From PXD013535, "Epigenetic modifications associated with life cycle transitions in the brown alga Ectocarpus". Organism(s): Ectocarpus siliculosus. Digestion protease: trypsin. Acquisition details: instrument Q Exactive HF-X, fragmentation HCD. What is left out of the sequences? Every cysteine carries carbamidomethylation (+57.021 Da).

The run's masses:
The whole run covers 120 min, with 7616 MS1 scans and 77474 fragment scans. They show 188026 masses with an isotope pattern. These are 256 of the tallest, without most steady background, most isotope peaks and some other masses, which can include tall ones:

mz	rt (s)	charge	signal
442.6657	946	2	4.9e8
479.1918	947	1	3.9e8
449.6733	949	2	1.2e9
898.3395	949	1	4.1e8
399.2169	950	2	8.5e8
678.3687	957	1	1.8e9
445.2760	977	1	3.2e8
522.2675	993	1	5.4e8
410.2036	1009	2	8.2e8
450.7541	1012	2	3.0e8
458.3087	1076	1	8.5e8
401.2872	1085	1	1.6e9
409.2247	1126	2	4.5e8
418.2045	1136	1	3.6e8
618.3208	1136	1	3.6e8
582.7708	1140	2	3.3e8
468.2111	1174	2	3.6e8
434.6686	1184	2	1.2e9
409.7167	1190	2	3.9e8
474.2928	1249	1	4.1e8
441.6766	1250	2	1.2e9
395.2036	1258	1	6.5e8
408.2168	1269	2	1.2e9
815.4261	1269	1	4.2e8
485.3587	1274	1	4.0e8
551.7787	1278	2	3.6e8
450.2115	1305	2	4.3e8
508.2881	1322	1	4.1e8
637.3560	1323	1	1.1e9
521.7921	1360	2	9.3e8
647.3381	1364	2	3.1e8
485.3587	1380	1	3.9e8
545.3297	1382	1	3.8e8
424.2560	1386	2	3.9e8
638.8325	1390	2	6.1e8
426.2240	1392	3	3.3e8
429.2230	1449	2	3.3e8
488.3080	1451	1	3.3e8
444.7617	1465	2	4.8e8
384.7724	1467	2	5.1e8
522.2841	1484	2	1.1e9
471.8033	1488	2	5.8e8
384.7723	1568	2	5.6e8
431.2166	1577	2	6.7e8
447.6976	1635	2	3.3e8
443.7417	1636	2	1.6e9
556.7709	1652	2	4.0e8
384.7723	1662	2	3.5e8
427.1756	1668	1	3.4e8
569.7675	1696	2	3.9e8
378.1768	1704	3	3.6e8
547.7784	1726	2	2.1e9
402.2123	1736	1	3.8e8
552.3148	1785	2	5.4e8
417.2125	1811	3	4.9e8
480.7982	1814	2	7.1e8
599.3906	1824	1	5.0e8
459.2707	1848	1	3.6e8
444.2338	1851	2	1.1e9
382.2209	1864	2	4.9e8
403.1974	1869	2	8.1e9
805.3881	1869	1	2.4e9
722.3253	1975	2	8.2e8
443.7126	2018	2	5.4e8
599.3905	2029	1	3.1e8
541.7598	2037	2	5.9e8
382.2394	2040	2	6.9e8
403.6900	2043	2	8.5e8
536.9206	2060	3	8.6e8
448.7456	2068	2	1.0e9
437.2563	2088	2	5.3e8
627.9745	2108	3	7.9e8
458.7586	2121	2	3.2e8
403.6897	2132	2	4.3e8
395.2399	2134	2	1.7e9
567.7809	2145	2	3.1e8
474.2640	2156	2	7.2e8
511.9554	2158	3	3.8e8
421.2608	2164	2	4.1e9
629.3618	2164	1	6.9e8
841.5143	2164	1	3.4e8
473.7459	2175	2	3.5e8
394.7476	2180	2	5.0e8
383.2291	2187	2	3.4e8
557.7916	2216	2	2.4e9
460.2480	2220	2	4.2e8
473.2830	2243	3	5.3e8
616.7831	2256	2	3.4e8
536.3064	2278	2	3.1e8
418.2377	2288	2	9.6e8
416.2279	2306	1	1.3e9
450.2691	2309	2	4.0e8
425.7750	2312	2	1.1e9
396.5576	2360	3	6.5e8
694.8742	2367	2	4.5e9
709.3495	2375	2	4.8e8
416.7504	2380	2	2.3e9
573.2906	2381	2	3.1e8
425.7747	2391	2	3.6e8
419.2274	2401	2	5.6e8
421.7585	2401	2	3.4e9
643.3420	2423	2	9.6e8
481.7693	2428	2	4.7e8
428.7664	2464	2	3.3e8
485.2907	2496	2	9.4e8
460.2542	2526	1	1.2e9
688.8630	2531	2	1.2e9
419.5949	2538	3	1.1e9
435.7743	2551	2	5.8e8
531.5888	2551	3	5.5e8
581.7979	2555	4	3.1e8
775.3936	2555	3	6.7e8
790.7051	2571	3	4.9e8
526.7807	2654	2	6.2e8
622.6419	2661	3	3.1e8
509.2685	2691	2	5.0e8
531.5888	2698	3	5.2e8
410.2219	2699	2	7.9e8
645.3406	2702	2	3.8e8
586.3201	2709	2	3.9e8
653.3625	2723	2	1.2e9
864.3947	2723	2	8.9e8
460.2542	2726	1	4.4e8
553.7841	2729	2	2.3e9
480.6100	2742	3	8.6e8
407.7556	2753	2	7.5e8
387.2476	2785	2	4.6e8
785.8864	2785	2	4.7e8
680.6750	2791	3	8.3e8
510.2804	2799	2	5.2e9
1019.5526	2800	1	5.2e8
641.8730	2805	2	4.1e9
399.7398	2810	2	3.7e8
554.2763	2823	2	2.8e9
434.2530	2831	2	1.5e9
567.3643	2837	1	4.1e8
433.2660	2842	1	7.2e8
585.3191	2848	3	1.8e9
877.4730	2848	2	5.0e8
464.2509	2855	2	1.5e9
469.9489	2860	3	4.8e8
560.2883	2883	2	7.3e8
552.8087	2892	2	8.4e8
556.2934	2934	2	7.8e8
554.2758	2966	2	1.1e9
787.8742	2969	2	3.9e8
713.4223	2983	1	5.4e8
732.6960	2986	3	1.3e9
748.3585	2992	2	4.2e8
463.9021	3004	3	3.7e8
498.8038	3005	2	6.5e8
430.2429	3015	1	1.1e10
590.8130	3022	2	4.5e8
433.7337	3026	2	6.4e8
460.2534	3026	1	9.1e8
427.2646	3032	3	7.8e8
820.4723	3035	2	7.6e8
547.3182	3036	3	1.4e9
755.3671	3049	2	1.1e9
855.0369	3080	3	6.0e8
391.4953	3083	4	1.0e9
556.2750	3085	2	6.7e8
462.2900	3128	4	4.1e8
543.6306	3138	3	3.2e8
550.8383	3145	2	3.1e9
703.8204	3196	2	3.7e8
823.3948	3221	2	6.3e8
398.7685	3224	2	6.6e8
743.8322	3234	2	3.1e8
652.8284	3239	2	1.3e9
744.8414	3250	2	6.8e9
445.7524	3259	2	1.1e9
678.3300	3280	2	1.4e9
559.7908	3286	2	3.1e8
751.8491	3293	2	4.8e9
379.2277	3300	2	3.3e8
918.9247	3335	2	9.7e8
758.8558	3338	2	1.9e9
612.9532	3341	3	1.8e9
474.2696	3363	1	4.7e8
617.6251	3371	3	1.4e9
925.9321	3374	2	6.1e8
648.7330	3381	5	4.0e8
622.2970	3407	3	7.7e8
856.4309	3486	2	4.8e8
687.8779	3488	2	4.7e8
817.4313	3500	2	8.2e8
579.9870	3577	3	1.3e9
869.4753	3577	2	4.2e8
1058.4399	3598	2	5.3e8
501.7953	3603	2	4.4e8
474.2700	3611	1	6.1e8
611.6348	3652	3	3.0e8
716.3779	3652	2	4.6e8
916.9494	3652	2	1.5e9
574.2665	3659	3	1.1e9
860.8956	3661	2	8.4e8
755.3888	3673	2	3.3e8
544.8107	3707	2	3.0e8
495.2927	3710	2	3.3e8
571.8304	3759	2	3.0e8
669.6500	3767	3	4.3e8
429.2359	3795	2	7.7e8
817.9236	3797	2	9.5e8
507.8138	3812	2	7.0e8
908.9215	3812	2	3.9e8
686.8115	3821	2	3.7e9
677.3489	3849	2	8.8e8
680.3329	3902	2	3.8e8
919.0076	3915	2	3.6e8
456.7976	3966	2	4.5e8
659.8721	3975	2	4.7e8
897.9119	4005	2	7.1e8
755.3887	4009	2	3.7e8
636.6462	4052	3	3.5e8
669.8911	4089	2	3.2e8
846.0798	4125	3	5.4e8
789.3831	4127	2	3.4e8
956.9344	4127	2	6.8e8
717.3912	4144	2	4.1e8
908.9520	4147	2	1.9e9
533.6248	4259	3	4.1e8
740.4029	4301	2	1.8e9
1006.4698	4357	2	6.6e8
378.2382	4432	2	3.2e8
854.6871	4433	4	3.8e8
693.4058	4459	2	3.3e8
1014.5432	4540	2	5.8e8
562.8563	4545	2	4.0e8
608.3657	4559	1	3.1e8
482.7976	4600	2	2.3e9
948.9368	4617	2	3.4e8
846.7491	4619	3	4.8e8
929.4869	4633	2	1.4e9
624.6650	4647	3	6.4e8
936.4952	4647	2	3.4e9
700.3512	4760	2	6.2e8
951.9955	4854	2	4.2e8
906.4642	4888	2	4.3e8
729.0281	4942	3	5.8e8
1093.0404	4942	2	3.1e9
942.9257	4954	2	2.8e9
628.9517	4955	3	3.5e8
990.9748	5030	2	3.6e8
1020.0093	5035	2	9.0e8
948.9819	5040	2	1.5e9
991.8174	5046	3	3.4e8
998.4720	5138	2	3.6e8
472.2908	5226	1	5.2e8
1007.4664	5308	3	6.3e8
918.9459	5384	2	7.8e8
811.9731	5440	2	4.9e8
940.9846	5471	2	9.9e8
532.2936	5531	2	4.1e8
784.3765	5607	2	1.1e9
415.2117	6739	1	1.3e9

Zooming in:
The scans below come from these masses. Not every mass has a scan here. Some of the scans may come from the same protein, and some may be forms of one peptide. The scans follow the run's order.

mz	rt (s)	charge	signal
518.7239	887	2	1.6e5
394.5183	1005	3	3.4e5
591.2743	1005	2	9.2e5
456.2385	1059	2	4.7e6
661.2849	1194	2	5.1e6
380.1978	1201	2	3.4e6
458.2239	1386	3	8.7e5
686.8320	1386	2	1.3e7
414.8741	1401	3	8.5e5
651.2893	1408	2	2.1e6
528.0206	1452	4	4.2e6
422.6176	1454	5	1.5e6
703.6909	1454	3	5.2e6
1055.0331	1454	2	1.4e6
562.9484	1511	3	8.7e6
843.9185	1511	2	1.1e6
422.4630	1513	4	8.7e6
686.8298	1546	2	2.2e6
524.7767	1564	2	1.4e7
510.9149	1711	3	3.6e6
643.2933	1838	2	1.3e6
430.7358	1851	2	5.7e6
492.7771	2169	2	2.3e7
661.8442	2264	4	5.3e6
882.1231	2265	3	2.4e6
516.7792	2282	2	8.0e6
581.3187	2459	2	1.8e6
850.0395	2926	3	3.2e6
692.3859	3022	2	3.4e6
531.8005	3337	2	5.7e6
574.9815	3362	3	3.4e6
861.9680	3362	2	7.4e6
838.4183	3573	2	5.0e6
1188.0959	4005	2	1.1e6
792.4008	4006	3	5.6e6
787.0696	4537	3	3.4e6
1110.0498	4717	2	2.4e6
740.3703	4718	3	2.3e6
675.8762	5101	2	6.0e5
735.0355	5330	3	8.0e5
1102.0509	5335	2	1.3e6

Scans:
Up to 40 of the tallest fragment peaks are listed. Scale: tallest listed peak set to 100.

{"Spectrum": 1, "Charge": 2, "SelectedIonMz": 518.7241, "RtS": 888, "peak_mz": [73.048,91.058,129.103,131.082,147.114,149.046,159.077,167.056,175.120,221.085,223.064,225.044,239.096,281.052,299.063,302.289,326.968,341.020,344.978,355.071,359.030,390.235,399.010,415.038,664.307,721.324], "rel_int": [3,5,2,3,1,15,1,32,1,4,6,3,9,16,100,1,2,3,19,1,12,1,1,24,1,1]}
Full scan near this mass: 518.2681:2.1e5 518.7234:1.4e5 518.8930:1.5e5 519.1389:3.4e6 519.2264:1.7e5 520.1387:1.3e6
Ranked matches:
* SGGGGGGGGSGSSR 60%
Interpreted peaks:
- 175.120: y1+
- 664.307: y8+
- 721.324: y9+

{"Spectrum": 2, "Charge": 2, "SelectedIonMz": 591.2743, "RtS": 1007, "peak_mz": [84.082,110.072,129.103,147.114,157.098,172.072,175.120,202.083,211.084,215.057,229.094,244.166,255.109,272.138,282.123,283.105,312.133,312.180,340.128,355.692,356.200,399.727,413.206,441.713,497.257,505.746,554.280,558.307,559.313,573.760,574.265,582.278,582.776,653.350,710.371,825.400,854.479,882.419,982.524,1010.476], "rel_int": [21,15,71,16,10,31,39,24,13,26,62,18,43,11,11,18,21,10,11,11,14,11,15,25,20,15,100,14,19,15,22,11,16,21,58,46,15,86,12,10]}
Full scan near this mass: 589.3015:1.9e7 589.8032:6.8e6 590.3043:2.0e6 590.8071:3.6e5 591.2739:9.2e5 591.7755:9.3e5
Ranked matches:
* GNGAGN[Deamidated]GVGGGAHR 99%
Interpreted peaks:
- 110.072: imm(H)
- 129.103: internal GV-CO
- 157.098: internal GV
- 172.072: b2+
- 175.120: y1+
- 211.084: b3-H2O+
- 229.094: b3+
- 282.123: b4-H2O+
- 283.105: b4-NH3+
- 312.180: y2+
- 340.128: b5-NH3+
- 355.692: y8++
- 413.206: y9++
- 441.713: y10++
- 497.257: y5+
- 505.746: y12++
- 554.280: y6+
- 653.350: y7+
- 710.371: y8+
- 825.400: y9+
- 882.419: y10+
- 1010.476: y12+

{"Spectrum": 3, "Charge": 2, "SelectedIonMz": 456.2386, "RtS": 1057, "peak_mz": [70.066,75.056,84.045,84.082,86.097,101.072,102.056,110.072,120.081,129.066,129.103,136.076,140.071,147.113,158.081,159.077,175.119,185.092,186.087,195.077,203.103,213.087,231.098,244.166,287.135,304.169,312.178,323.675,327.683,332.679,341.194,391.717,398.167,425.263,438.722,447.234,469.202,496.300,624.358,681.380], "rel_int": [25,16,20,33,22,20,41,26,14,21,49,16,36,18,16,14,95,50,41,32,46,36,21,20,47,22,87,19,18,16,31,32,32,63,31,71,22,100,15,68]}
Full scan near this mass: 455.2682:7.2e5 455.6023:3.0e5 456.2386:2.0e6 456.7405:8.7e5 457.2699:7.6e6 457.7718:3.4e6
Ranked matches:
* ETGQALHR 99%
Interpreted peaks:
- 84.045: imm(E-H2O)
- 86.097: imm(L/I)
- 101.072: imm(Q)
- 102.056: a1+
- 110.072: imm(H)
- 159.077: internal TG
- 175.119: y1+
- 186.087: internal GQ
- 203.103: a2+
- 213.087: b2-H2O+
- 231.098: b2+
- 287.135: internal TGQ
- 304.169: y5-NH3++
- 312.178: y2+
- 332.679: y6-NH3++
- 341.194: y6++
- 391.717: y7++
- 398.167: b4-H2O+
- 425.263: y3+
- 447.234: prec-H2O++
- 469.202: b5-H2O+
- 496.300: y4+
- 624.358: y5+
- 681.380: y6+

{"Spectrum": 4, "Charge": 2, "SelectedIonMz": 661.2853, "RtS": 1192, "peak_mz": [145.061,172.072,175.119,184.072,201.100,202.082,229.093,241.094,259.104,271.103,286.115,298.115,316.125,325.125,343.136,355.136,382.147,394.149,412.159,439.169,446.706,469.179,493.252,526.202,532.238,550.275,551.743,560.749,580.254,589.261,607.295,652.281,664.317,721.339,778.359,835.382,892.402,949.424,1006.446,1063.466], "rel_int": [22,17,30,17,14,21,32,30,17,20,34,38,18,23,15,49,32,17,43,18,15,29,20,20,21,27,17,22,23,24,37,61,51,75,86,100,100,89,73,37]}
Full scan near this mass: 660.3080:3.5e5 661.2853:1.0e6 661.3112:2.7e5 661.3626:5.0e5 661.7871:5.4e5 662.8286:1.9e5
Ranked matches:
* SGGGGGGGGGGGGGGGGFR 99%
Interpreted peaks:
- 145.061: b2+
- 172.072: internal GGG
- 175.119: y1+
- 184.072: b3-H2O+
- 202.082: b3+
- 229.093: internal GGGG
- 241.094: b4-H2O+
- 259.104: b4+
- 298.115: b5-H2O+
- 316.125: b5+
- 355.136: b6-H2O+
- 412.159: b7-H2O+
- 446.706: y12++
- 469.179: b8-H2O+
- 493.252: y5+
- 526.202: b9-H2O+
- 532.238: y15++
- 550.275: y6+
- 560.749: y16++
- 589.261: y17++
- 607.295: y7+
- 652.281: prec-H2O++
- 664.317: y8+
- 721.339: y9+
- 778.359: y10+
- 835.382: y11+
- 892.402: y12+
- 949.424: y13+
- 1006.446: y14+
- 1063.466: y15+

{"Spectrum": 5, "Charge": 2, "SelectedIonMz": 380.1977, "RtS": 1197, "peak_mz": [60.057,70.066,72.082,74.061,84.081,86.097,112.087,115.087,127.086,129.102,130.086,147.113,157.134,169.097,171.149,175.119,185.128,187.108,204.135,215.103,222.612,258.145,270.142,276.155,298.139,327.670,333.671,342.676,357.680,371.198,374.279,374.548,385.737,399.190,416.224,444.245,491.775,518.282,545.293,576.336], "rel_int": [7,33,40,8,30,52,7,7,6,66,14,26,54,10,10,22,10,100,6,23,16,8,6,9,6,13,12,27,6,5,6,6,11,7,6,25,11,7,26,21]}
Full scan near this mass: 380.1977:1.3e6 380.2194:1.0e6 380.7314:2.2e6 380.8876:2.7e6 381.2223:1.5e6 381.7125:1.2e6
Ranked matches:
* DVTPAEK 98%
Interpreted peaks:
- 70.066: imm(P)
- 72.082: imm(V)
- 74.061: imm(T)
- 84.081: imm(K-NH3)
- 129.102: y1-H2O+
- 130.086: y1-NH3+
- 147.113: y1+
- 169.097: internal PA
- 187.108: a2+
- 215.103: b2+
- 258.145: y2-H2O+
- 276.155: y2+
- 298.139: b3-H2O+
- 399.190: internal TPAE
- 444.245: y4+
- 545.293: y5+

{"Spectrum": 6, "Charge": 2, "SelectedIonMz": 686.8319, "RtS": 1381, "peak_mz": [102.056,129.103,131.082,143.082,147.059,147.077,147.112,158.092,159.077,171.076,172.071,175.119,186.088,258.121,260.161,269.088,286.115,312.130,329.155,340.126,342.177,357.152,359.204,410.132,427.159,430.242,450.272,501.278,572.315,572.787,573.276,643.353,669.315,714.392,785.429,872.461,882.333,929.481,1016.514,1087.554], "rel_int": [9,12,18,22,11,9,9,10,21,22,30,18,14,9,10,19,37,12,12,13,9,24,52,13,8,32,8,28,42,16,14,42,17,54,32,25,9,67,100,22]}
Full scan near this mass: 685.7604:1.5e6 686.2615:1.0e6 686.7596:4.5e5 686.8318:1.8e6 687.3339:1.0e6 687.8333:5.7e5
Ranked matches:
* GNNASGSAAAAAAPSR 99%
Interpreted peaks:
- 131.082: internal AS-CO
- 143.082: internal AA
- 158.092: y1-NH3+
- 159.077: internal AS
- 172.071: b2+
- 175.119: y1+
- 186.088: internal NA
- 258.121: a3+
- 269.088: b3-NH3+
- 286.115: b3+
- 329.155: a4+
- 340.126: b4-NH3+
- 342.177: y3-NH3+
- 357.152: b4+
- 359.204: y3+
- 427.159: b5-NH3+
- 430.242: y4+
- 501.278: y5+
- 572.315: y6+
- 643.353: y7+
- 714.392: y8+
- 785.429: y9+
- 872.461: y10+
- 929.481: y11+
- 1016.514: y12+
- 1087.554: y13+

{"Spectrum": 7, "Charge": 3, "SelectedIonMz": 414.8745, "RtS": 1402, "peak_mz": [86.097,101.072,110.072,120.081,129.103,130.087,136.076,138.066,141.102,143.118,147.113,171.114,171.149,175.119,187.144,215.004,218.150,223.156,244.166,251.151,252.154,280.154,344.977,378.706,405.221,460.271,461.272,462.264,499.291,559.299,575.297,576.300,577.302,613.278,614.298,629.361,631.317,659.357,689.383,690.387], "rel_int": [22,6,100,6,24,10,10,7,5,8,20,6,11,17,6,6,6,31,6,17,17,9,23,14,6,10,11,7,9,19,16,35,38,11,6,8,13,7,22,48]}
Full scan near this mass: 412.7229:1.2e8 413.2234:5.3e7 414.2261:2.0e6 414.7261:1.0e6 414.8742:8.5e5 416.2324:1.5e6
Ranked matches:
* GRGGGGGGGAPTWR 60%
Interpreted peaks:
- 175.119: y1+
- 280.154: y4++
- 559.299: y4+
- 613.278: b9+

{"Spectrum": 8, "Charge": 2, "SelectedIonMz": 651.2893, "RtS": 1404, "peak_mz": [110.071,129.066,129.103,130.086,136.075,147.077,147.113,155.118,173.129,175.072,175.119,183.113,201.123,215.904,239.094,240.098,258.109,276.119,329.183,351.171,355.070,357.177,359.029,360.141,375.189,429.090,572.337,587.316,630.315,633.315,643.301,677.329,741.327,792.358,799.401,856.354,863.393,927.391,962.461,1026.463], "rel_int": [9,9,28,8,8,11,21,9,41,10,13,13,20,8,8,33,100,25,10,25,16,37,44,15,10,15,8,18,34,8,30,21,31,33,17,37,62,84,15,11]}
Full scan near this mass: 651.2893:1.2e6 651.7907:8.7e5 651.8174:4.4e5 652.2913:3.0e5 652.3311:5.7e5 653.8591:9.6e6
Ranked matches:
* SSTVADGSM[Oxidation]VGM[Oxidation]K 99%
Interpreted peaks:
- 129.103: y1-H2O+
- 130.086: y1-NH3+
- 147.077: a2+
- 147.113: y1+
- 173.129: internal TV-CO
- 175.072: b2+
- 183.113: internal TV-H2O
- 201.123: internal TV
- 258.109: b3-H2O+
- 276.119: b3+
- 351.171: y3+
- 357.177: b4-H2O+
- 375.189: b4+
- 677.329: y7-CH4SO+
- 741.327: y7+
- 792.358: y8-CH4SO+
- 856.354: y8+
- 863.393: y9-CH4SO+
- 927.391: y9+
- 962.461: y10-CH4SO+
- 1026.463: y10+

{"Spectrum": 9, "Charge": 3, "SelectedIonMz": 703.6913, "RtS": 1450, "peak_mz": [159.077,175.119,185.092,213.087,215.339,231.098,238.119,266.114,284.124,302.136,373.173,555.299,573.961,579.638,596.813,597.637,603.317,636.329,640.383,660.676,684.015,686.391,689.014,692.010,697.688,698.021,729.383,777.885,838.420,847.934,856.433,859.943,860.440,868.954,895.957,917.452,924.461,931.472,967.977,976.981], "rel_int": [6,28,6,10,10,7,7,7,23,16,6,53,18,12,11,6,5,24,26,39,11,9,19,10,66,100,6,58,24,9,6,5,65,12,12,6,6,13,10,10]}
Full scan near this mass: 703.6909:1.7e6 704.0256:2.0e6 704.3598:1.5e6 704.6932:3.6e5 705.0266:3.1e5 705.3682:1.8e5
Ranked matches:
* ETAAPYQRPTRPADGVHSR 90%
Interpreted peaks:
- 175.119: y1+
- 213.087: b2-H2O+
- 231.098: b2+
- 284.124: b3-H2O+
- 302.136: b3+
- 373.173: b4+
- 555.299: y5+
- 596.813: y11++
- 603.317: y16+++
- 636.329: b11++
- 660.676: y18+++
- 697.688: prec-H2O+++
- 698.021: prec-NH3+++
- 777.885: b14++
- 838.420: y8+
- 859.943: y15-H2O++
- 860.440: y15-NH3++
- 868.954: y15++
- 895.957: y16-NH3++
- 917.452: b8+
- 924.461: b17++
- 931.472: y17-NH3++
- 967.977: b18++

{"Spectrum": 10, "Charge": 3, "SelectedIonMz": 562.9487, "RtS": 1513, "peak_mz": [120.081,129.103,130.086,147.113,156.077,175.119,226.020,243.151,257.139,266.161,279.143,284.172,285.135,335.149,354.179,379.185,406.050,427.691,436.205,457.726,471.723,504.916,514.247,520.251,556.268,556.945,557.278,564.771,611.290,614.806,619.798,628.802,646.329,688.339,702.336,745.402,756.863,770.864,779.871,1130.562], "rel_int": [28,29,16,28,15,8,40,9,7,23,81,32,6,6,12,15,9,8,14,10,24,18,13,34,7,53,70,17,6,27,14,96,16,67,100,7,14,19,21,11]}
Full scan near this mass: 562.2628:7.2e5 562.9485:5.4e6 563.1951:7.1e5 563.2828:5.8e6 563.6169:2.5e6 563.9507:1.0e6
Ranked matches:
* RREDAENAVSQFHK 99%
Interpreted peaks:
- 120.081: imm(F)
- 129.103: y1-H2O+
- 130.086: y1-NH3+
- 147.113: y1+
- 257.139: internal FH-CO
- 266.161: y2-H2O+
- 279.143: b4++
- 284.172: y2+
- 285.135: internal FH
- 379.185: b6++
- 427.691: b7-NH3++
- 436.205: b7++
- 471.723: b8++
- 556.268: b10-NH3++
- 556.945: prec-H2O+++
- 557.278: b4+
- 564.771: b10++
- 611.290: b5-NH3+
- 619.798: b11-H2O++
- 628.802: b11++
- 646.329: y5+
- 702.336: b12++
- 745.402: y6+
- 756.863: y13-H2O++
- 770.864: b13++
- 1130.562: y10+

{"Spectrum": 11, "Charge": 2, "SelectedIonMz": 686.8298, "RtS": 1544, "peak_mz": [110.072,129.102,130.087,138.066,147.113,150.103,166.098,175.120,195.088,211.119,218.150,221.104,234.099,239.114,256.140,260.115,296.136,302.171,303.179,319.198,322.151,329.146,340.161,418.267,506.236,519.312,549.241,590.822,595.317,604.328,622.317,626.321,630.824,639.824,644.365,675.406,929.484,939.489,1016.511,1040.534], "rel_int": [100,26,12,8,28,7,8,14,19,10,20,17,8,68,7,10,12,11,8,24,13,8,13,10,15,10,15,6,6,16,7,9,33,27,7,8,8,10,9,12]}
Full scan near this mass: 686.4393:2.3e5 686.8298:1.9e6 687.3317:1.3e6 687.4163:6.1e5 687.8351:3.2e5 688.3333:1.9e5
Same precursor as scan 6, but 3 min later. Shared peaks include that scan's y1+, y11+ and y12+.
Ranked matches:
* GNNASGSAAAAAAPSR 60%
Interpreted peaks:
- 175.120: y1+
- 626.321: y7-NH3+
- 929.484: y11+
- 1016.511: y12+

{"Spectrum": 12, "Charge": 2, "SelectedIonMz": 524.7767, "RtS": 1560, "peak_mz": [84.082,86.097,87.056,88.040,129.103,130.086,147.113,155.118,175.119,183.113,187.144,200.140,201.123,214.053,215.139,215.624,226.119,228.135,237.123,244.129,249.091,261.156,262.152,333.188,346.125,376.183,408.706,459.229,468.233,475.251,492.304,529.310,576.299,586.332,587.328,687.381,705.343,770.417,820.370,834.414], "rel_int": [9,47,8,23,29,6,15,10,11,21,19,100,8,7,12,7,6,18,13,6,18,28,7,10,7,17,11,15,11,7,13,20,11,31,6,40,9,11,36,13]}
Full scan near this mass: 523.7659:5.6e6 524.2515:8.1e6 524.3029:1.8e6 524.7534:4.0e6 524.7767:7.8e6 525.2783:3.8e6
Ranked matches:
* ITM[Oxidation]TGPVASR 99%
Interpreted peaks:
- 86.097: imm(L/I)
- 175.119: y1+
- 187.144: a2+
- 215.139: b2+
- 262.152: y2+
- 333.188: y3+
- 408.706: y8-H2O++
- 459.229: y9-H2O++
- 468.233: y9++
- 529.310: y5+
- 586.332: y6+
- 687.381: y7+
- 770.417: y8-CH4SO+
- 834.414: y8+
Probable second peptide in the scan: NLDETVDNK (2+), giving y1+ 147.113, b2+ 228.135, y2+ 261.156, y3+ 376.183, y4+ 475.251, y5+ 576.299, y6+ 705.343, y7+ 820.370

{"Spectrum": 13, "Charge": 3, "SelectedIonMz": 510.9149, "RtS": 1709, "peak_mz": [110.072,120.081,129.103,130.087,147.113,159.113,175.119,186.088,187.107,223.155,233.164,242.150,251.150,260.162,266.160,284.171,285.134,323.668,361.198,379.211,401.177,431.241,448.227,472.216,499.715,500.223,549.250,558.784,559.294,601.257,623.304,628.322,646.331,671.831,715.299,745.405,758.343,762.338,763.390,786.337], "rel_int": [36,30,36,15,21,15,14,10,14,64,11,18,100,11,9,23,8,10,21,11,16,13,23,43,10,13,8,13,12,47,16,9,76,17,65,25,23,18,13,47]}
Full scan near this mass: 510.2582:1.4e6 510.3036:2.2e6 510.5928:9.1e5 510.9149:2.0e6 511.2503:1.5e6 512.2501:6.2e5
Compared with scan 10, this peptide measures about 156.10 Da lighter. The peaks in common include that scan's y1+, y2+, y5+ and y6+. Moved by the same mass: that scan's b4+ to 401.177 (b3+ here).
Ranked matches:
* REDAENAVSQFHK 99%
Interpreted peaks:
- 110.072: imm(H)
- 120.081: imm(F)
- 129.103: y1-H2O+
- 130.087: y1-NH3+
- 147.113: y1+
- 159.113: internal VS-CO
- 186.088: internal NA
- 187.107: internal VS
- 266.160: y2-H2O+
- 284.171: y2+
- 285.134: internal FH
- 323.668: y5++
- 401.177: b3+
- 431.241: y3+
- 472.216: b4+
- 500.223: internal SQFH
- 559.294: y4+
- 601.257: b5+
- 623.304: y11++
- 628.322: y5-H2O+
- 646.331: y5+
- 715.299: b6+
- 745.405: y6+
- 758.343: a7+
- 786.337: b7+

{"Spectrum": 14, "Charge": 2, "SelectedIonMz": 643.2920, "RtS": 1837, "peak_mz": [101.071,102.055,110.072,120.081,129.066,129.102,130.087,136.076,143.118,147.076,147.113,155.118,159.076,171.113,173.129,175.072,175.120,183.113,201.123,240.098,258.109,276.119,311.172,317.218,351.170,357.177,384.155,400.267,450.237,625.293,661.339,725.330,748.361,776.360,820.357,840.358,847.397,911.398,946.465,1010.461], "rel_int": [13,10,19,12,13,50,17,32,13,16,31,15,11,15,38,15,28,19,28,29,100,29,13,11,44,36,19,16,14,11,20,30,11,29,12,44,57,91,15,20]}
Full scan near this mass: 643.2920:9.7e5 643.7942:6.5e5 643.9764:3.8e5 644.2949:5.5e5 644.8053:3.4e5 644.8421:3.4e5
Relative to scan 8, this peptide measures about 15.99 Da lighter. The peaks in common include that scan's b2+, b3+, y1+ and y3+. Moved by the same mass: that scan's y7+ to 725.330, y8+ to 840.358, y9+ to 911.398, y10+ to 1010.461.
Ranked matches:
* SSTVADGSMVGM[Oxidation]K 99%
Interpreted peaks:
- 129.102: y1-H2O+
- 130.087: y1-NH3+
- 143.118: internal VA-CO
- 147.076: a2+
- 147.113: y1+
- 171.113: internal VA
- 173.129: internal TV-CO
- 175.072: b2+
- 183.113: internal TV-H2O
- 201.123: internal TV
- 258.109: b3-H2O+
- 276.119: b3+
- 351.170: y3+
- 357.177: b4-H2O+
- 450.237: y4+
- 725.330: y7+
- 776.360: y8-CH4SO+
- 840.358: y8+
- 847.397: y9-CH4SO+
- 911.398: y9+
- 946.465: y10-CH4SO+
- 1010.461: y10+

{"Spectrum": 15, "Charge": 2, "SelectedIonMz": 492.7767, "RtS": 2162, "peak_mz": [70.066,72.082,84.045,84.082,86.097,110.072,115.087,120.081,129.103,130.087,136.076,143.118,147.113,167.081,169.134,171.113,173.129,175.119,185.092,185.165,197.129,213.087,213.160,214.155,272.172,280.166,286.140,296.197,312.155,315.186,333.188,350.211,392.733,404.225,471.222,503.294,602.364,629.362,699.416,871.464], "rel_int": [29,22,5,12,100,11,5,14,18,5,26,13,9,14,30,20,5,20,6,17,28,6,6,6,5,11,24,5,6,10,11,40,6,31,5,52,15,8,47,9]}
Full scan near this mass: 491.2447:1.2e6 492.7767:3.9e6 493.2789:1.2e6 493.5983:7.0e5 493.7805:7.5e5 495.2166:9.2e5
Ranked matches:
* LGDPVVAGTR 99%
Interpreted peaks:
- 70.066: imm(P)
- 72.082: imm(V)
- 86.097: imm(L/I)
- 143.118: a2+
- 169.134: internal PV-CO
- 171.113: b2+
- 175.119: y1+
- 185.092: internal DP-CO
- 197.129: internal PV
- 213.087: internal DP
- 286.140: b3+
- 296.197: internal PVV
- 312.155: internal DPV
- 333.188: y3+
- 350.211: y7++
- 404.225: y4+
- 503.294: y5+
- 602.364: y6+
- 699.416: y7+
- 871.464: y9+

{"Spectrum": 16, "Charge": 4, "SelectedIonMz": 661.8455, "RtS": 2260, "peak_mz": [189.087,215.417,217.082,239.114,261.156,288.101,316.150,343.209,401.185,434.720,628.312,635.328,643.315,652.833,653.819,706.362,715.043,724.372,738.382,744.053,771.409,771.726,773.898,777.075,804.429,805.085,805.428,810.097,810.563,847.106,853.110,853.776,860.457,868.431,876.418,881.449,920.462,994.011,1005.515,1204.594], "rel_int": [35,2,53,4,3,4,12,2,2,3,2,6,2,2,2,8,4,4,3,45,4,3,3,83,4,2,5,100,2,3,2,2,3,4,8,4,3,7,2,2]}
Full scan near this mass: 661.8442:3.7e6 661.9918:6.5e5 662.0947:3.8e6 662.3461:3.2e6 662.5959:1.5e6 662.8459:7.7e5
Ranked matches:
* SEVVSRPQSQVSRPQSSVAGNFAAR 99%
Interpreted peaks:
- 189.087: a2+
- 217.082: b2+
- 316.150: b3+
- 343.209: internal VSR
- 635.328: y6+
- 706.362: y7+
- 715.043: y20+++
- 724.372: y14++
- 738.382: b7-NH3+
- 744.053: y21+++
- 773.898: y15++
- 777.075: y22+++
- 805.428: y8+
- 810.097: y23+++
- 853.110: y24+++
- 868.431: b16-NH3++
- 881.449: y17++
- 920.462: b17++
- 994.011: y19++
- 1005.515: b19++
- 1204.594: y12+

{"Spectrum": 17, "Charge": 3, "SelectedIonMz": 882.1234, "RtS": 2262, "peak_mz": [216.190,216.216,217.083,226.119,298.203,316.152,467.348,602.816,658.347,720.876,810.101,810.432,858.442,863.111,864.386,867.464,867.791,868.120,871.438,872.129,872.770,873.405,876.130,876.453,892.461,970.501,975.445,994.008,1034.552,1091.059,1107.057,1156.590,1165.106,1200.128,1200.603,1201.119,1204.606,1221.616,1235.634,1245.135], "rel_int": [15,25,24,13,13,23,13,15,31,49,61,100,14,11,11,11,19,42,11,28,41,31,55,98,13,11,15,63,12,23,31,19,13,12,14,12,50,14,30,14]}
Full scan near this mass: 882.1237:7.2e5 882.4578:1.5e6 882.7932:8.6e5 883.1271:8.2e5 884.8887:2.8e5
Same neutral mass as scan 16, in a different charge state and at about the same time. Recurring here: scan 16's b2+, b3+, y12+, y19++ and y23+++.
Ranked matches:
* SEVVSRPQSQVSRPQSSVAGNFAAR 90%
Interpreted peaks:
- 217.083: b2+
- 226.119: internal PQ
- 316.152: b3+
- 602.816: y12++
- 658.347: b6+
- 720.876: b13++
- 810.101: y23+++
- 810.432: y23+++ isotope
- 876.130: prec-H2O+++
- 876.453: prec-NH3+++
- 892.461: y9+
- 970.501: b9+
- 994.008: y19++
- 1091.059: b21++
- 1107.057: y21-NH3++
- 1156.590: y22-NH3++
- 1165.106: y22++
- 1200.128: b23++
- 1204.606: y12+
- 1235.634: b24++

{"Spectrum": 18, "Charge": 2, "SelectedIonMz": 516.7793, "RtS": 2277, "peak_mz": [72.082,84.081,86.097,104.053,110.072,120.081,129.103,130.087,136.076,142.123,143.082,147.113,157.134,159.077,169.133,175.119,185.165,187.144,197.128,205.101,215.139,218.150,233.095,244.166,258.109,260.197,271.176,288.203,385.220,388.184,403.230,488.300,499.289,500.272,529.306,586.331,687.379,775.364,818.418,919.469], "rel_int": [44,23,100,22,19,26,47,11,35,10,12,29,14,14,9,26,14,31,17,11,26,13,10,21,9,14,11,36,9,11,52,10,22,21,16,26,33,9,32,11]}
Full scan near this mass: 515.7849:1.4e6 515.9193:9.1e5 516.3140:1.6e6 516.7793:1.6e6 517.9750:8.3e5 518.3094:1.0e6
Against scan 12, the neutral mass is about 15.99 Da lighter. The peaks in common include scan 12's b2+, y1+, y5+, y6+ and y7+. Moved by the same mass: scan 12's y8+ to 818.418.
Ranked matches:
* ITMTGPVASR 99%
Interpreted peaks:
- 72.082: imm(V)
- 86.097: imm(L/I)
- 104.053: imm(M)
- 159.077: internal TG
- 175.119: y1+
- 187.144: a2+
- 197.128: b2-H2O+
- 205.101: internal TM-CO
- 215.139: b2+
- 233.095: internal TM
- 529.306: y5+
- 586.331: y6+
- 687.379: y7+
- 818.418: y8+
- 919.469: y9+

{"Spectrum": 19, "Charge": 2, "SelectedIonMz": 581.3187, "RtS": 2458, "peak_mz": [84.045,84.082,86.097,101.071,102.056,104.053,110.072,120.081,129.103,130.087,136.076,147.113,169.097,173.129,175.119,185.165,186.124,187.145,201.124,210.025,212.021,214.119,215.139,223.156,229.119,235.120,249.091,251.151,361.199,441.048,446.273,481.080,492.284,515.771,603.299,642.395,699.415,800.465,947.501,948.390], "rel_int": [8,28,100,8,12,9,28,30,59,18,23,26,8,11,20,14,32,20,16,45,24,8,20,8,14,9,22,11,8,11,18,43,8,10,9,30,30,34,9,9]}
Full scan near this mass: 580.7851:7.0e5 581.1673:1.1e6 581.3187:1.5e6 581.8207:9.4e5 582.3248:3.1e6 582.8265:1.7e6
Compared with scan 12, the neutral mass is about 113.08 Da heavier. Recurring here: that scan's b2+. Moved by the same mass: that scan's y3+ to 446.273 (y4+ here), y5+ to 642.395 (y6+ here), y6+ to 699.415 (y7+ here), y7+ to 800.465 (y8+ here), y8+ to 947.501 (y9+ here).
Ranked matches:
* ITM[Oxidation]TGPVASRL 99%
Interpreted peaks:
- 86.097: imm(L/I)
- 104.053: imm(M)
- 187.145: a2+
- 215.139: b2+
- 446.273: y4+
- 515.771: b10++
- 642.395: y6+
- 699.415: y7+
- 800.465: y8+
- 947.501: y9+

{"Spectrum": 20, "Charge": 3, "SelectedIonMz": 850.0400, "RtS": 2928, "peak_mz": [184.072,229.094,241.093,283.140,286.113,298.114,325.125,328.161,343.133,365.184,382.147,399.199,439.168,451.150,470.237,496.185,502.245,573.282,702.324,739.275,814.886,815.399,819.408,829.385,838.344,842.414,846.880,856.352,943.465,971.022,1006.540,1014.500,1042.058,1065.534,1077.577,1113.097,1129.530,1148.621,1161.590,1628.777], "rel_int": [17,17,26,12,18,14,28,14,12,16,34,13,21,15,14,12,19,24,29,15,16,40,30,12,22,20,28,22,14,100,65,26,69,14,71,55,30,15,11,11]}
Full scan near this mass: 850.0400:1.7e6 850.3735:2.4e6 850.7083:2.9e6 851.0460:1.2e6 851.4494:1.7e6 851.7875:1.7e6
Ranked matches:
* GGGGGGGGGGDAVSTM[Oxidation]DLDAQLEAHM[Oxidation]AK 90%
Interpreted peaks:
- 229.094: b4+
- 286.113: b5+
- 325.125: b6-H2O+
- 343.133: b6+
- 365.184: y3+
- 382.147: b7-H2O+
- 399.199: y7-H2O++
- 439.168: b8-H2O+
- 451.150: internal STM[Oxidation]D
- 496.185: b9-H2O+
- 502.245: y4+
- 573.282: y5+
- 702.324: y6+
- 739.275: b12-H2O+
- 814.886: y15-CH4SO++
- 815.399: y7+
- 838.344: b13-H2O+
- 846.880: y15++
- 856.352: b13+
- 943.465: y8+
- 1014.500: y9+
- 1065.534: y10-CH4SO+
- 1129.530: y10+

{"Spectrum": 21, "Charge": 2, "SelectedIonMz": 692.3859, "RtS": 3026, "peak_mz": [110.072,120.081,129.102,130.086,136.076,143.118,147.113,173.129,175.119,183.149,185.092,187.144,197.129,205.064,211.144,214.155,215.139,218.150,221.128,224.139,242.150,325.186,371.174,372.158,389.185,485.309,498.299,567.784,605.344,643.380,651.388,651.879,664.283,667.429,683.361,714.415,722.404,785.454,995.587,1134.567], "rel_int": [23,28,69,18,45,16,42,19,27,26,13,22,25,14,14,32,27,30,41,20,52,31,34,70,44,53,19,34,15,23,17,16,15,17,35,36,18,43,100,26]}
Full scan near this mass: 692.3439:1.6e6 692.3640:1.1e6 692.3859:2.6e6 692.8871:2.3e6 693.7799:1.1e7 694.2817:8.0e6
Ranked matches:
* QLM[Oxidation]PLAASAPAVAK 99%
Interpreted peaks:
- 129.102: y1-H2O+
- 130.086: y1-NH3+
- 147.113: y1+
- 183.149: internal PL-CO
- 211.144: internal PL
- 214.155: a2+
- 218.150: y2+
- 224.139: b2-H2O+
- 242.150: b2+
- 325.186: b3-CH4SO+
- 371.174: b3-H2O+
- 372.158: b3-NH3+
- 389.185: b3+
- 485.309: y5+
- 498.299: y11++
- 643.380: y7+
- 714.415: y8+
- 785.454: y9+
- 995.587: y11+

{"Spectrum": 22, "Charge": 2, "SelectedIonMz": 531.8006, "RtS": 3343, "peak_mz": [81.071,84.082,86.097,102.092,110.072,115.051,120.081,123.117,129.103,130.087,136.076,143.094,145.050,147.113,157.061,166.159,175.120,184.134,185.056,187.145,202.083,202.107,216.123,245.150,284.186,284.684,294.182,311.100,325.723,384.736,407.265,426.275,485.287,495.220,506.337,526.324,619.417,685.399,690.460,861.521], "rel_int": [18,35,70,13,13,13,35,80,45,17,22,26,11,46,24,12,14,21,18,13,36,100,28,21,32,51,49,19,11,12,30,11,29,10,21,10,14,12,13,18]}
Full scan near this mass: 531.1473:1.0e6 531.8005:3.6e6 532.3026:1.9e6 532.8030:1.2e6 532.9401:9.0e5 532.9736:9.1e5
Ranked matches:
* SNGNALVIFK 99%
Interpreted peaks:
- 84.082: imm(K-NH3)
- 86.097: imm(L/I)
- 120.081: imm(F)
- 129.103: y1-H2O+
- 130.087: y1-NH3+
- 147.113: y1+
- 185.056: b2-NH3+
- 202.083: b2+
- 294.182: y2+
- 407.265: y3+
- 506.337: y4+
- 619.417: y5+
- 690.460: y6+
- 861.521: y8+

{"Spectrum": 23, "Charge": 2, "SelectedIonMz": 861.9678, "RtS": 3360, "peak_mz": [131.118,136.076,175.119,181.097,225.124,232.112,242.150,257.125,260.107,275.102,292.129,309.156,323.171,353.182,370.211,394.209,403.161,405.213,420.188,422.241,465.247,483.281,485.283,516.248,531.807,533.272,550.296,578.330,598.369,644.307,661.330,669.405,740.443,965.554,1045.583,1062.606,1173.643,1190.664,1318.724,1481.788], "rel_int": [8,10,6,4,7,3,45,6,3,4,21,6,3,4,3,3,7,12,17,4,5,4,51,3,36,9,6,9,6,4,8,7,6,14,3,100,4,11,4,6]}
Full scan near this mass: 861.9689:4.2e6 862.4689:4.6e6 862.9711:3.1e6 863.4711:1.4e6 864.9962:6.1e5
Ranked matches:
* LQYQQPPQAAIPNVR 99%
Interpreted peaks:
- 136.076: imm(Y)
- 175.119: y1+
- 225.124: b2-NH3+
- 242.150: b2+
- 257.125: internal QQ
- 292.129: internal QY
- 323.171: internal QPP
- 394.209: internal PPQA
- 405.213: b3+
- 420.188: internal QYQ
- 465.247: internal PPQAA
- 483.281: y9++
- 485.283: y4+
- 516.248: b4-NH3+
- 531.807: y10++
- 533.272: b4+
- 578.330: internal PPQAAI
- 598.369: y5+
- 644.307: b5-NH3+
- 661.330: b5+
- 669.405: y6+
- 740.443: y7+
- 965.554: y9+
- 1045.583: y10-NH3+
- 1062.606: y10+
- 1173.643: y11-NH3+
- 1190.664: y11+
- 1318.724: y12+
- 1481.788: y13+

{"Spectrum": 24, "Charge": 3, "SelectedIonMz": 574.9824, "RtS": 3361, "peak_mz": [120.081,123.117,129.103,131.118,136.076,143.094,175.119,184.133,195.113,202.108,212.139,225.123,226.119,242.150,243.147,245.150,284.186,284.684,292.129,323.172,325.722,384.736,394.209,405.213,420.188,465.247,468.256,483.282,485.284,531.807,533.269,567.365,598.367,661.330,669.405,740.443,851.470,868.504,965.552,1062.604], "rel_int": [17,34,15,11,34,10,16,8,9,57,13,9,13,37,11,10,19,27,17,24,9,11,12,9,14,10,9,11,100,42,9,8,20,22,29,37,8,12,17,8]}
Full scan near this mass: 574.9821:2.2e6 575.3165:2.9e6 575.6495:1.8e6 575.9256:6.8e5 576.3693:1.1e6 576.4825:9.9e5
The same neutral mass as scan 23, in a different charge state and at about the same time. Shared peaks include scan 23's y4+, y5+, y6+, y7+, y9+, y9++, y10+ and y10++.
Ranked matches:
* LQYQQPPQAAIPNVR 99%
Interpreted peaks:
- 136.076: imm(Y)
- 175.119: y1+
- 195.113: internal PP
- 225.123: b2-NH3+
- 226.119: internal QP
- 242.150: b2+
- 243.147: y4++
- 292.129: internal QY
- 323.172: internal QPP
- 394.209: internal PPQA
- 405.213: b3+
- 420.188: internal QYQ
- 465.247: internal PPQAA
- 468.256: y4-NH3+
- 483.282: y9++
- 485.284: y4+
- 531.807: y10++
- 533.269: b4+
- 598.367: y5+
- 661.330: b5+
- 669.405: y6+
- 740.443: y7+
- 851.470: y8-NH3+
- 868.504: y8+
- 965.552: y9+
- 1062.604: y10+

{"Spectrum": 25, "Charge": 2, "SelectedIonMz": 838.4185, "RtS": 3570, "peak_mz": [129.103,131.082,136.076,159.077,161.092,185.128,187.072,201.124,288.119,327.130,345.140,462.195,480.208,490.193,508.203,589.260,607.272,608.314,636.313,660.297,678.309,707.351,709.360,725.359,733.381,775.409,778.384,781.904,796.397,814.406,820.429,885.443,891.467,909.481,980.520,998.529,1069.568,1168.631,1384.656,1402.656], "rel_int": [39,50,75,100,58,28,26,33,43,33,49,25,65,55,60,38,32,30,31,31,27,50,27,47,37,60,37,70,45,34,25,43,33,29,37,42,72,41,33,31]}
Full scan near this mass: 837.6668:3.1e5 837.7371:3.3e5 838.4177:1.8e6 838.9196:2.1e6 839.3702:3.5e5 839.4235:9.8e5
Ranked matches:
* SAEGYVALAGSHATSIAA 99%
Interpreted peaks:
- 131.082: a2+
- 136.076: imm(Y)
- 159.077: b2+
- 161.092: y2+
- 185.128: internal AL
- 187.072: internal EG
- 201.124: internal SI
- 288.119: b3+
- 327.130: b4-H2O+
- 345.140: b4+
- 480.208: a5+
- 490.193: b5-H2O+
- 508.203: b5+
- 589.260: b6-H2O+
- 607.272: b6+
- 660.297: b7-H2O+
- 678.309: b7+
- 796.397: y9-H2O+
- 814.406: y9+
- 885.443: y10+
- 980.520: y11-H2O+
- 998.529: y11+
- 1069.568: y12+
- 1168.631: y13+
- 1384.656: b15-H2O+
- 1402.656: b15+

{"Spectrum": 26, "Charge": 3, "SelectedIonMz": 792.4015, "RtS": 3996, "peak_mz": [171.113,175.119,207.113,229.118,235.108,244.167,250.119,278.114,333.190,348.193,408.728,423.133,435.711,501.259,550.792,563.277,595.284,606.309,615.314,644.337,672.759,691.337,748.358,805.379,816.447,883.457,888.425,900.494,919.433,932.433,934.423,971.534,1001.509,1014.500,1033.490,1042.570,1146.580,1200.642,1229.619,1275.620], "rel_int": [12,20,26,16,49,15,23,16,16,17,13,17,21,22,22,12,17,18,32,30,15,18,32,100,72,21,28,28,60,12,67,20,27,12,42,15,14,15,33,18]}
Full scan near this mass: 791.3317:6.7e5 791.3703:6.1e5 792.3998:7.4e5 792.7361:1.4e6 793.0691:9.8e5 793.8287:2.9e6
Ranked matches:
* RTLDGTPM[Oxidation]IVEIVEGGGATESAR 99%
Interpreted peaks:
- 175.119: y1+
- 229.118: internal LD
- 333.190: y3+
- 435.711: b8-H2O++
- 501.259: b9++
- 550.792: b10++
- 563.277: y5+
- 606.309: b11-H2O++
- 615.314: b11++
- 644.337: b6+
- 691.337: y7+
- 748.358: y8+
- 805.379: y9+
- 888.425: b8+
- 934.423: y10+
- 1001.509: b9+
- 1033.490: y11+
- 1146.580: y12+
- 1229.619: b11+
- 1275.620: y13+

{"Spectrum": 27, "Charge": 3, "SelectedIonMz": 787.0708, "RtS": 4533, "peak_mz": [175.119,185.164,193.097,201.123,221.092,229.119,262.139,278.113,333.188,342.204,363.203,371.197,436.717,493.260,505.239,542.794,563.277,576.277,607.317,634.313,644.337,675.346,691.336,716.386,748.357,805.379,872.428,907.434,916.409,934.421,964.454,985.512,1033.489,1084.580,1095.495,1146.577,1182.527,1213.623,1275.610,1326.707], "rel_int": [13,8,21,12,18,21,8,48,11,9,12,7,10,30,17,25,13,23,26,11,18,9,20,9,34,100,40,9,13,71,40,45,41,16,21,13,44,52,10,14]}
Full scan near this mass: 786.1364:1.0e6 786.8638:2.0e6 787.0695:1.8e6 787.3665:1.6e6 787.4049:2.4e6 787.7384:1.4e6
Compared with scan 26, this peptide measures about 15.99 Da lighter. The peaks in common include scan 26's y5+, y7+, y8+, y9+, y10+, y11+, y12+ and y13+. Shifted by that mass, divided by the ion's charge: scan 26's b8+ to 872.428, b9+ to 985.512, b9++ to 493.260, b10++ to 542.794, b11+ to 1213.623.
Ranked matches:
* RTLDGTPMIVEIVEGGGATESAR 99%
Interpreted peaks:
- 175.119: y1+
- 201.123: internal LD-CO
- 229.119: internal LD
- 333.188: y3+
- 342.204: internal IVE
- 371.197: b7++
- 436.717: b8++
- 493.260: b9++
- 542.794: b10++
- 563.277: y5+
- 607.317: b11++
- 634.313: y6+
- 644.337: b6+
- 691.336: y7+
- 748.357: y8+
- 805.379: y9+
- 872.428: b8+
- 916.409: y10-H2O+
- 934.421: y10+
- 985.512: b9+
- 1033.489: y11+
- 1084.580: b10+
- 1146.577: y12+
- 1213.623: b11+
- 1275.610: y13+
- 1326.707: b12+

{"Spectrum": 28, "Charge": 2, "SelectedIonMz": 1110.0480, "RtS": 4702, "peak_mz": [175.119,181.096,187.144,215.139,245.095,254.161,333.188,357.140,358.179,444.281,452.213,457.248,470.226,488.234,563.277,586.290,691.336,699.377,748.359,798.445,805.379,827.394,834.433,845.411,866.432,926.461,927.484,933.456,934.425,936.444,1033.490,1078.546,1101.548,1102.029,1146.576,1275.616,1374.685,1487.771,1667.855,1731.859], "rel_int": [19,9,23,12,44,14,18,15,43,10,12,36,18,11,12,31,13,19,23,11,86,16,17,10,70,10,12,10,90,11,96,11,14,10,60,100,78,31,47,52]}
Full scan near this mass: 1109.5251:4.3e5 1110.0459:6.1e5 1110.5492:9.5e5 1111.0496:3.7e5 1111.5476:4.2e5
Relative to scan 26, this peptide measures about 156.10 Da lighter. Recurring here: scan 26's y5+, y7+, y8+, y9+, y10+, y11+, y12+ and y13+. Shifted by that mass: scan 26's b6+ to 488.234 (b5+ here), b9+ to 845.411 (b8+ here).
Ranked matches:
* TLDGTPM[Oxidation]IVEIVEGGGATESAR 99%
Interpreted peaks:
- 175.119: y1+
- 187.144: a2+
- 215.139: b2+
- 245.095: internal PM[Oxidation]
- 333.188: y3+
- 358.179: internal PM[Oxidation]I
- 457.248: internal PM[Oxidation]IV
- 470.226: b5-H2O+
- 488.234: b5+
- 563.277: y5+
- 586.290: internal PM[Oxidation]IVE
- 691.336: y7+
- 699.377: internal PM[Oxidation]IVEI
- 748.359: y8+
- 805.379: y9+
- 827.394: b8-H2O+
- 834.433: y17-CH4SO++
- 845.411: b8+
- 866.432: y17++
- 926.461: b9-H2O+
- 934.425: y10+
- 1033.490: y11+
- 1146.576: y12+
- 1275.616: y13+
- 1374.685: y14+
- 1487.771: y15+
- 1667.855: y17-CH4SO+
- 1731.859: y17+

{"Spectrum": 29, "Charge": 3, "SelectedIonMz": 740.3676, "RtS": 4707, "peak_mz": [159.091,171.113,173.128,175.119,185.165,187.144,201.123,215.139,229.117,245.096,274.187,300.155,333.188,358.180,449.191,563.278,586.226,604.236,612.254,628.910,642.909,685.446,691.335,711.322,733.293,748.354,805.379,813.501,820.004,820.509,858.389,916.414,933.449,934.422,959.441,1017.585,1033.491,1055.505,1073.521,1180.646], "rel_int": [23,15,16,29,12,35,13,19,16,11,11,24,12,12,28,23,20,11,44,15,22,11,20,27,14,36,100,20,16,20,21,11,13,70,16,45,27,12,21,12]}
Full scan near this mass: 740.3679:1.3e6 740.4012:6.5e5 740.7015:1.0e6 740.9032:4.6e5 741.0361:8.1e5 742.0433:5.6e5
Same neutral mass as scan 28, at another charge and at about the same time. The peaks in common include scan 28's y1+, y3+, y5+, y7+, y8+, y9+, y10+ and y11+.
Ranked matches:
* TLDGTPM[Oxidation]IVEIVEGGGATESAR 90%
Interpreted peaks:
- 175.119: y1+
- 187.144: a2+
- 201.123: internal LD-CO
- 215.139: b2+
- 229.117: internal LD
- 245.096: internal PM[Oxidation]
- 333.188: y3+
- 358.180: internal PM[Oxidation]I
- 563.278: y5+
- 691.335: y7+
- 748.354: y8+
- 805.379: y9+
- 916.414: y10-H2O+
- 934.422: y10+
- 1033.491: y11+
- 1055.505: b10-H2O+
- 1073.521: b10+

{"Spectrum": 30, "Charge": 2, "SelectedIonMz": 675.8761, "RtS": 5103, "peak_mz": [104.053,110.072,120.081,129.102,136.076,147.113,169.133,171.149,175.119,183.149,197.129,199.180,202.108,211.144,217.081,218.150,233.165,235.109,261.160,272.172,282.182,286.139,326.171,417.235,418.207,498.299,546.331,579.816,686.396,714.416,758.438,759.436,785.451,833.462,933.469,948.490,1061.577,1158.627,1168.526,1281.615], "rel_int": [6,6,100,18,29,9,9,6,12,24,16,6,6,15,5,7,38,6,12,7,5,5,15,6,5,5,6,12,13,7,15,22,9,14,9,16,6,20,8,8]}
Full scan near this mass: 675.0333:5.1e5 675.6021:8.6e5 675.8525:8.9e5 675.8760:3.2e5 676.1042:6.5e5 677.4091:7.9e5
Against scan 21, this peptide measures about 33.02 Da lighter. The peaks in common include that scan's y1+, y2+, y8+, y9+ and y11++.
Ranked matches:
* [Gln->pyro-Glu]-QLMPLAASAPAVAK 90%
Interpreted peaks:
- 104.053: imm(M)
- 129.102: y1-H2O+
- 147.113: y1+
- 197.129: a2+
- 218.150: y2+
- 498.299: y11++
- 714.416: y8+
- 785.451: y9+
Probable second peptide in the scan: IFTDFGDVRDVYLPLDFGTQKPR (4+), giving y1+ 175.119, b2+ 261.160, y2+ 272.172, y6+ 686.396, y7+ 833.462, y8+ 948.490, y9+ 1061.577, y10+ 1158.627

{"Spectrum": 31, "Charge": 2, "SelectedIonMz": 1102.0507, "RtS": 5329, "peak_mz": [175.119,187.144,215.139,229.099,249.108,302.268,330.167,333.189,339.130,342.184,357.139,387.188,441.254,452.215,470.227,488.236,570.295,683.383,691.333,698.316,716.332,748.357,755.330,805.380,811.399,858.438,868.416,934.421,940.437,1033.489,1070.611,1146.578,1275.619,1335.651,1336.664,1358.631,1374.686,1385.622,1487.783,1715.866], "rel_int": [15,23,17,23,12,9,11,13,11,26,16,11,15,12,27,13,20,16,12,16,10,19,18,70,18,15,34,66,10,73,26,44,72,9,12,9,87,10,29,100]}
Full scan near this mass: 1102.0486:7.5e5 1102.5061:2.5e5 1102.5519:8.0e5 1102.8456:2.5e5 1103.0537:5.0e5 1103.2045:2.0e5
Compared with scan 29, this peptide measures about 15.99 Da lighter. The peaks in common include scan 29's b2+, y1+, y3+, y7+, y8+, y9+, y10+ and y11+.
Ranked matches:
* TLDGTPMIVEIVEGGGATESAR 99%
Interpreted peaks:
- 175.119: y1+
- 187.144: a2+
- 215.139: b2+
- 229.099: internal PM
- 330.167: b3+
- 333.189: y3+
- 342.184: internal PMI
- 387.188: b4+
- 441.254: internal PMIV
- 470.227: b5-H2O+
- 488.236: b5+
- 570.295: internal PMIVE
- 683.383: internal PMIVEI
- 691.333: y7+
- 698.316: b7-H2O+
- 716.332: b7+
- 748.357: y8+
- 805.380: y9+
- 811.399: b8-H2O+
- 858.438: y17++
- 934.421: y10+
- 1033.489: y11+
- 1146.578: y12+
- 1275.619: y13+
- 1374.686: y14+
- 1487.783: y15+
- 1715.866: y17+

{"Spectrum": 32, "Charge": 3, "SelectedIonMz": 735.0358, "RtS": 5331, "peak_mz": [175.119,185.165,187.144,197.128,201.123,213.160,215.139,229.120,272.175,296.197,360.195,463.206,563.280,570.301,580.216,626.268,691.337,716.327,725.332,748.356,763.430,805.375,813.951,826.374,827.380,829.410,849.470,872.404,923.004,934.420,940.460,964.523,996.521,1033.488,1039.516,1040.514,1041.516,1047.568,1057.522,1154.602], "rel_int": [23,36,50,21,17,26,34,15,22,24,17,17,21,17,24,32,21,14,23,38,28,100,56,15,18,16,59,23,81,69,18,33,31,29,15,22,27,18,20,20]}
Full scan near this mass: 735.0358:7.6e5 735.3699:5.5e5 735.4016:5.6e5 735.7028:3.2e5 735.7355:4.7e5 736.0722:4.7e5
Same neutral mass as scan 31, at another charge and at about the same time. Shared peaks include scan 31's b2+, b7+, y1+, y7+, y8+, y9+, y10+ and y11+.
Ranked matches:
* TLDGTPMIVEIVEGGGATESAR 99%
Interpreted peaks:
- 175.119: y1+
- 187.144: a2+
- 197.128: b2-H2O+
- 215.139: b2+
- 563.280: y5+
- 691.337: y7+
- 716.327: b7+
- 748.356: y8+
- 805.375: y9+
- 829.410: b8+
- 934.420: y10+
- 1033.488: y11+
- 1039.516: b10-H2O+
- 1057.522: b10+

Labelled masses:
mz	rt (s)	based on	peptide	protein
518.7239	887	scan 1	SGGGGGGGGSGSSR (uncertain)	RRM domain-containing protein (D8LLT1), if the peptide is right
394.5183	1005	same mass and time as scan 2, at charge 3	GNGAGN[Deamidated]GVGGGAHR	RRM domain-containing protein (D8LLT1)
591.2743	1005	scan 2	GNGAGN[Deamidated]GVGGGAHR	RRM domain-containing protein (D8LLT1)
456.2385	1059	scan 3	ETGQALHR	Carbonic anhydrase (D8LGM4)
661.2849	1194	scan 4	SGGGGGGGGGGGGGGGGFR	RRM domain-containing protein (D8LLT1)
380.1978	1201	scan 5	DVTPAEK	Carbonic anhydrase (D8LGM4)
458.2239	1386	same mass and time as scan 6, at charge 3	GNNASGSAAAAAAPSR	RRM domain-containing protein (D8LLT1)
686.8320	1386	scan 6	GNNASGSAAAAAAPSR	RRM domain-containing protein (D8LLT1)
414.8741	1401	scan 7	GRGGGGGGGAPTWR (uncertain)	RRM domain-containing protein (D8LLT1), if the peptide is right
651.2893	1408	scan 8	SSTVADGSM[Oxidation]VGM[Oxidation]K	Carbonic anhydrase (D8LGM4)
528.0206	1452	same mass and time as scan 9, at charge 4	ETAAPYQRPTRPADGVHSR	RRM domain-containing protein (D8LLT1)
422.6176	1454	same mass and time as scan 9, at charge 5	ETAAPYQRPTRPADGVHSR	RRM domain-containing protein (D8LLT1)
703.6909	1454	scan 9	ETAAPYQRPTRPADGVHSR	RRM domain-containing protein (D8LLT1)
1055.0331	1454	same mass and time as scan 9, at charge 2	ETAAPYQRPTRPADGVHSR	RRM domain-containing protein (D8LLT1)
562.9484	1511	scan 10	RREDAENAVSQFHK	RRM domain-containing protein (D8LLT1)
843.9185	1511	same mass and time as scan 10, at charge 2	RREDAENAVSQFHK	RRM domain-containing protein (D8LLT1)
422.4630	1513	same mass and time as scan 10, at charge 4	RREDAENAVSQFHK	RRM domain-containing protein (D8LLT1)
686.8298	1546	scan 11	GNNASGSAAAAAAPSR (uncertain)	RRM domain-containing protein (D8LLT1), if the peptide is right
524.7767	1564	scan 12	ITM[Oxidation]TGPVASR	RRM domain-containing protein (D8LLT1)
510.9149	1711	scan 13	REDAENAVSQFHK	RRM domain-containing protein (D8LLT1)
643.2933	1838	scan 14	SSTVADGSMVGM[Oxidation]K	Carbonic anhydrase (D8LGM4)
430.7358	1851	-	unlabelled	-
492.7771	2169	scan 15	LGDPVVAGTR	RRM domain-containing protein (D8LLT1)
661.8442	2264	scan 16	SEVVSRPQSQVSRPQSSVAGNFAAR	RRM domain-containing protein (D8LLT1)
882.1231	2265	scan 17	SEVVSRPQSQVSRPQSSVAGNFAAR	RRM domain-containing protein (D8LLT1)
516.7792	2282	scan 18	ITMTGPVASR	RRM domain-containing protein (D8LLT1)
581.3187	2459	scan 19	ITM[Oxidation]TGPVASRL	RRM domain-containing protein (D8LLT1)
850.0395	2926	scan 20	GGGGGGGGGGDAVSTM[Oxidation]DLDAQLEAHM[Oxidation]AK	RRM domain-containing protein (D8LLT1)
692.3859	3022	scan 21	QLM[Oxidation]PLAASAPAVAK	Carbonic anhydrase (D8LGM4)
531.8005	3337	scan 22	SNGNALVIFK	RRM domain-containing protein (D8LLT1)
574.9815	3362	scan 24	LQYQQPPQAAIPNVR	RRM domain-containing protein (D8LLT1)
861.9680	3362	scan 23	LQYQQPPQAAIPNVR	RRM domain-containing protein (D8LLT1)
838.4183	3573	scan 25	SAEGYVALAGSHATSIAA	Carbonic anhydrase (D8LGM4)
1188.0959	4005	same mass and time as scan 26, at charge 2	RTLDGTPM[Oxidation]IVEIVEGGGATESAR	RRM domain-containing protein (D8LLT1)
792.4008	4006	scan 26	RTLDGTPM[Oxidation]IVEIVEGGGATESAR	RRM domain-containing protein (D8LLT1)
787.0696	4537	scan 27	RTLDGTPMIVEIVEGGGATESAR	RRM domain-containing protein (D8LLT1)
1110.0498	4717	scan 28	TLDGTPM[Oxidation]IVEIVEGGGATESAR	RRM domain-containing protein (D8LLT1)
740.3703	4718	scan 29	TLDGTPM[Oxidation]IVEIVEGGGATESAR	RRM domain-containing protein (D8LLT1)
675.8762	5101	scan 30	[Gln->pyro-Glu]-QLMPLAASAPAVAK	Carbonic anhydrase (D8LGM4)
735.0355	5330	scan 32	TLDGTPMIVEIVEGGGATESAR	RRM domain-containing protein (D8LLT1)
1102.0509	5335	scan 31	TLDGTPMIVEIVEGGGATESAR	RRM domain-containing protein (D8LLT1)

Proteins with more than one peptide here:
- Scans 2, 4, 6, 9, 10, 12, 13, 15, 16, 17, 18, 19, 20, 22, 23, 24, 26, 27, 28, 29, 31 and 32: 15 peptides of RRM domain-containing protein (Esi_0370_0009, D8LLT1). These scans cover residues 37-61, 81-109, 147-193, 226-255, 261-285, 413-431 and 470-497 of its 498 residues. Scans 1, 7 and 11 may belong here too.
- Scans 3, 5, 8, 14, 21, 25 and 30: 5 peptides of Carbonic anhydrase (Esi_0174_0029, D8LGM4). These scans cover residues 14-21, 41-54, 124-136, 178-184 and 190-207 of its 207 residues.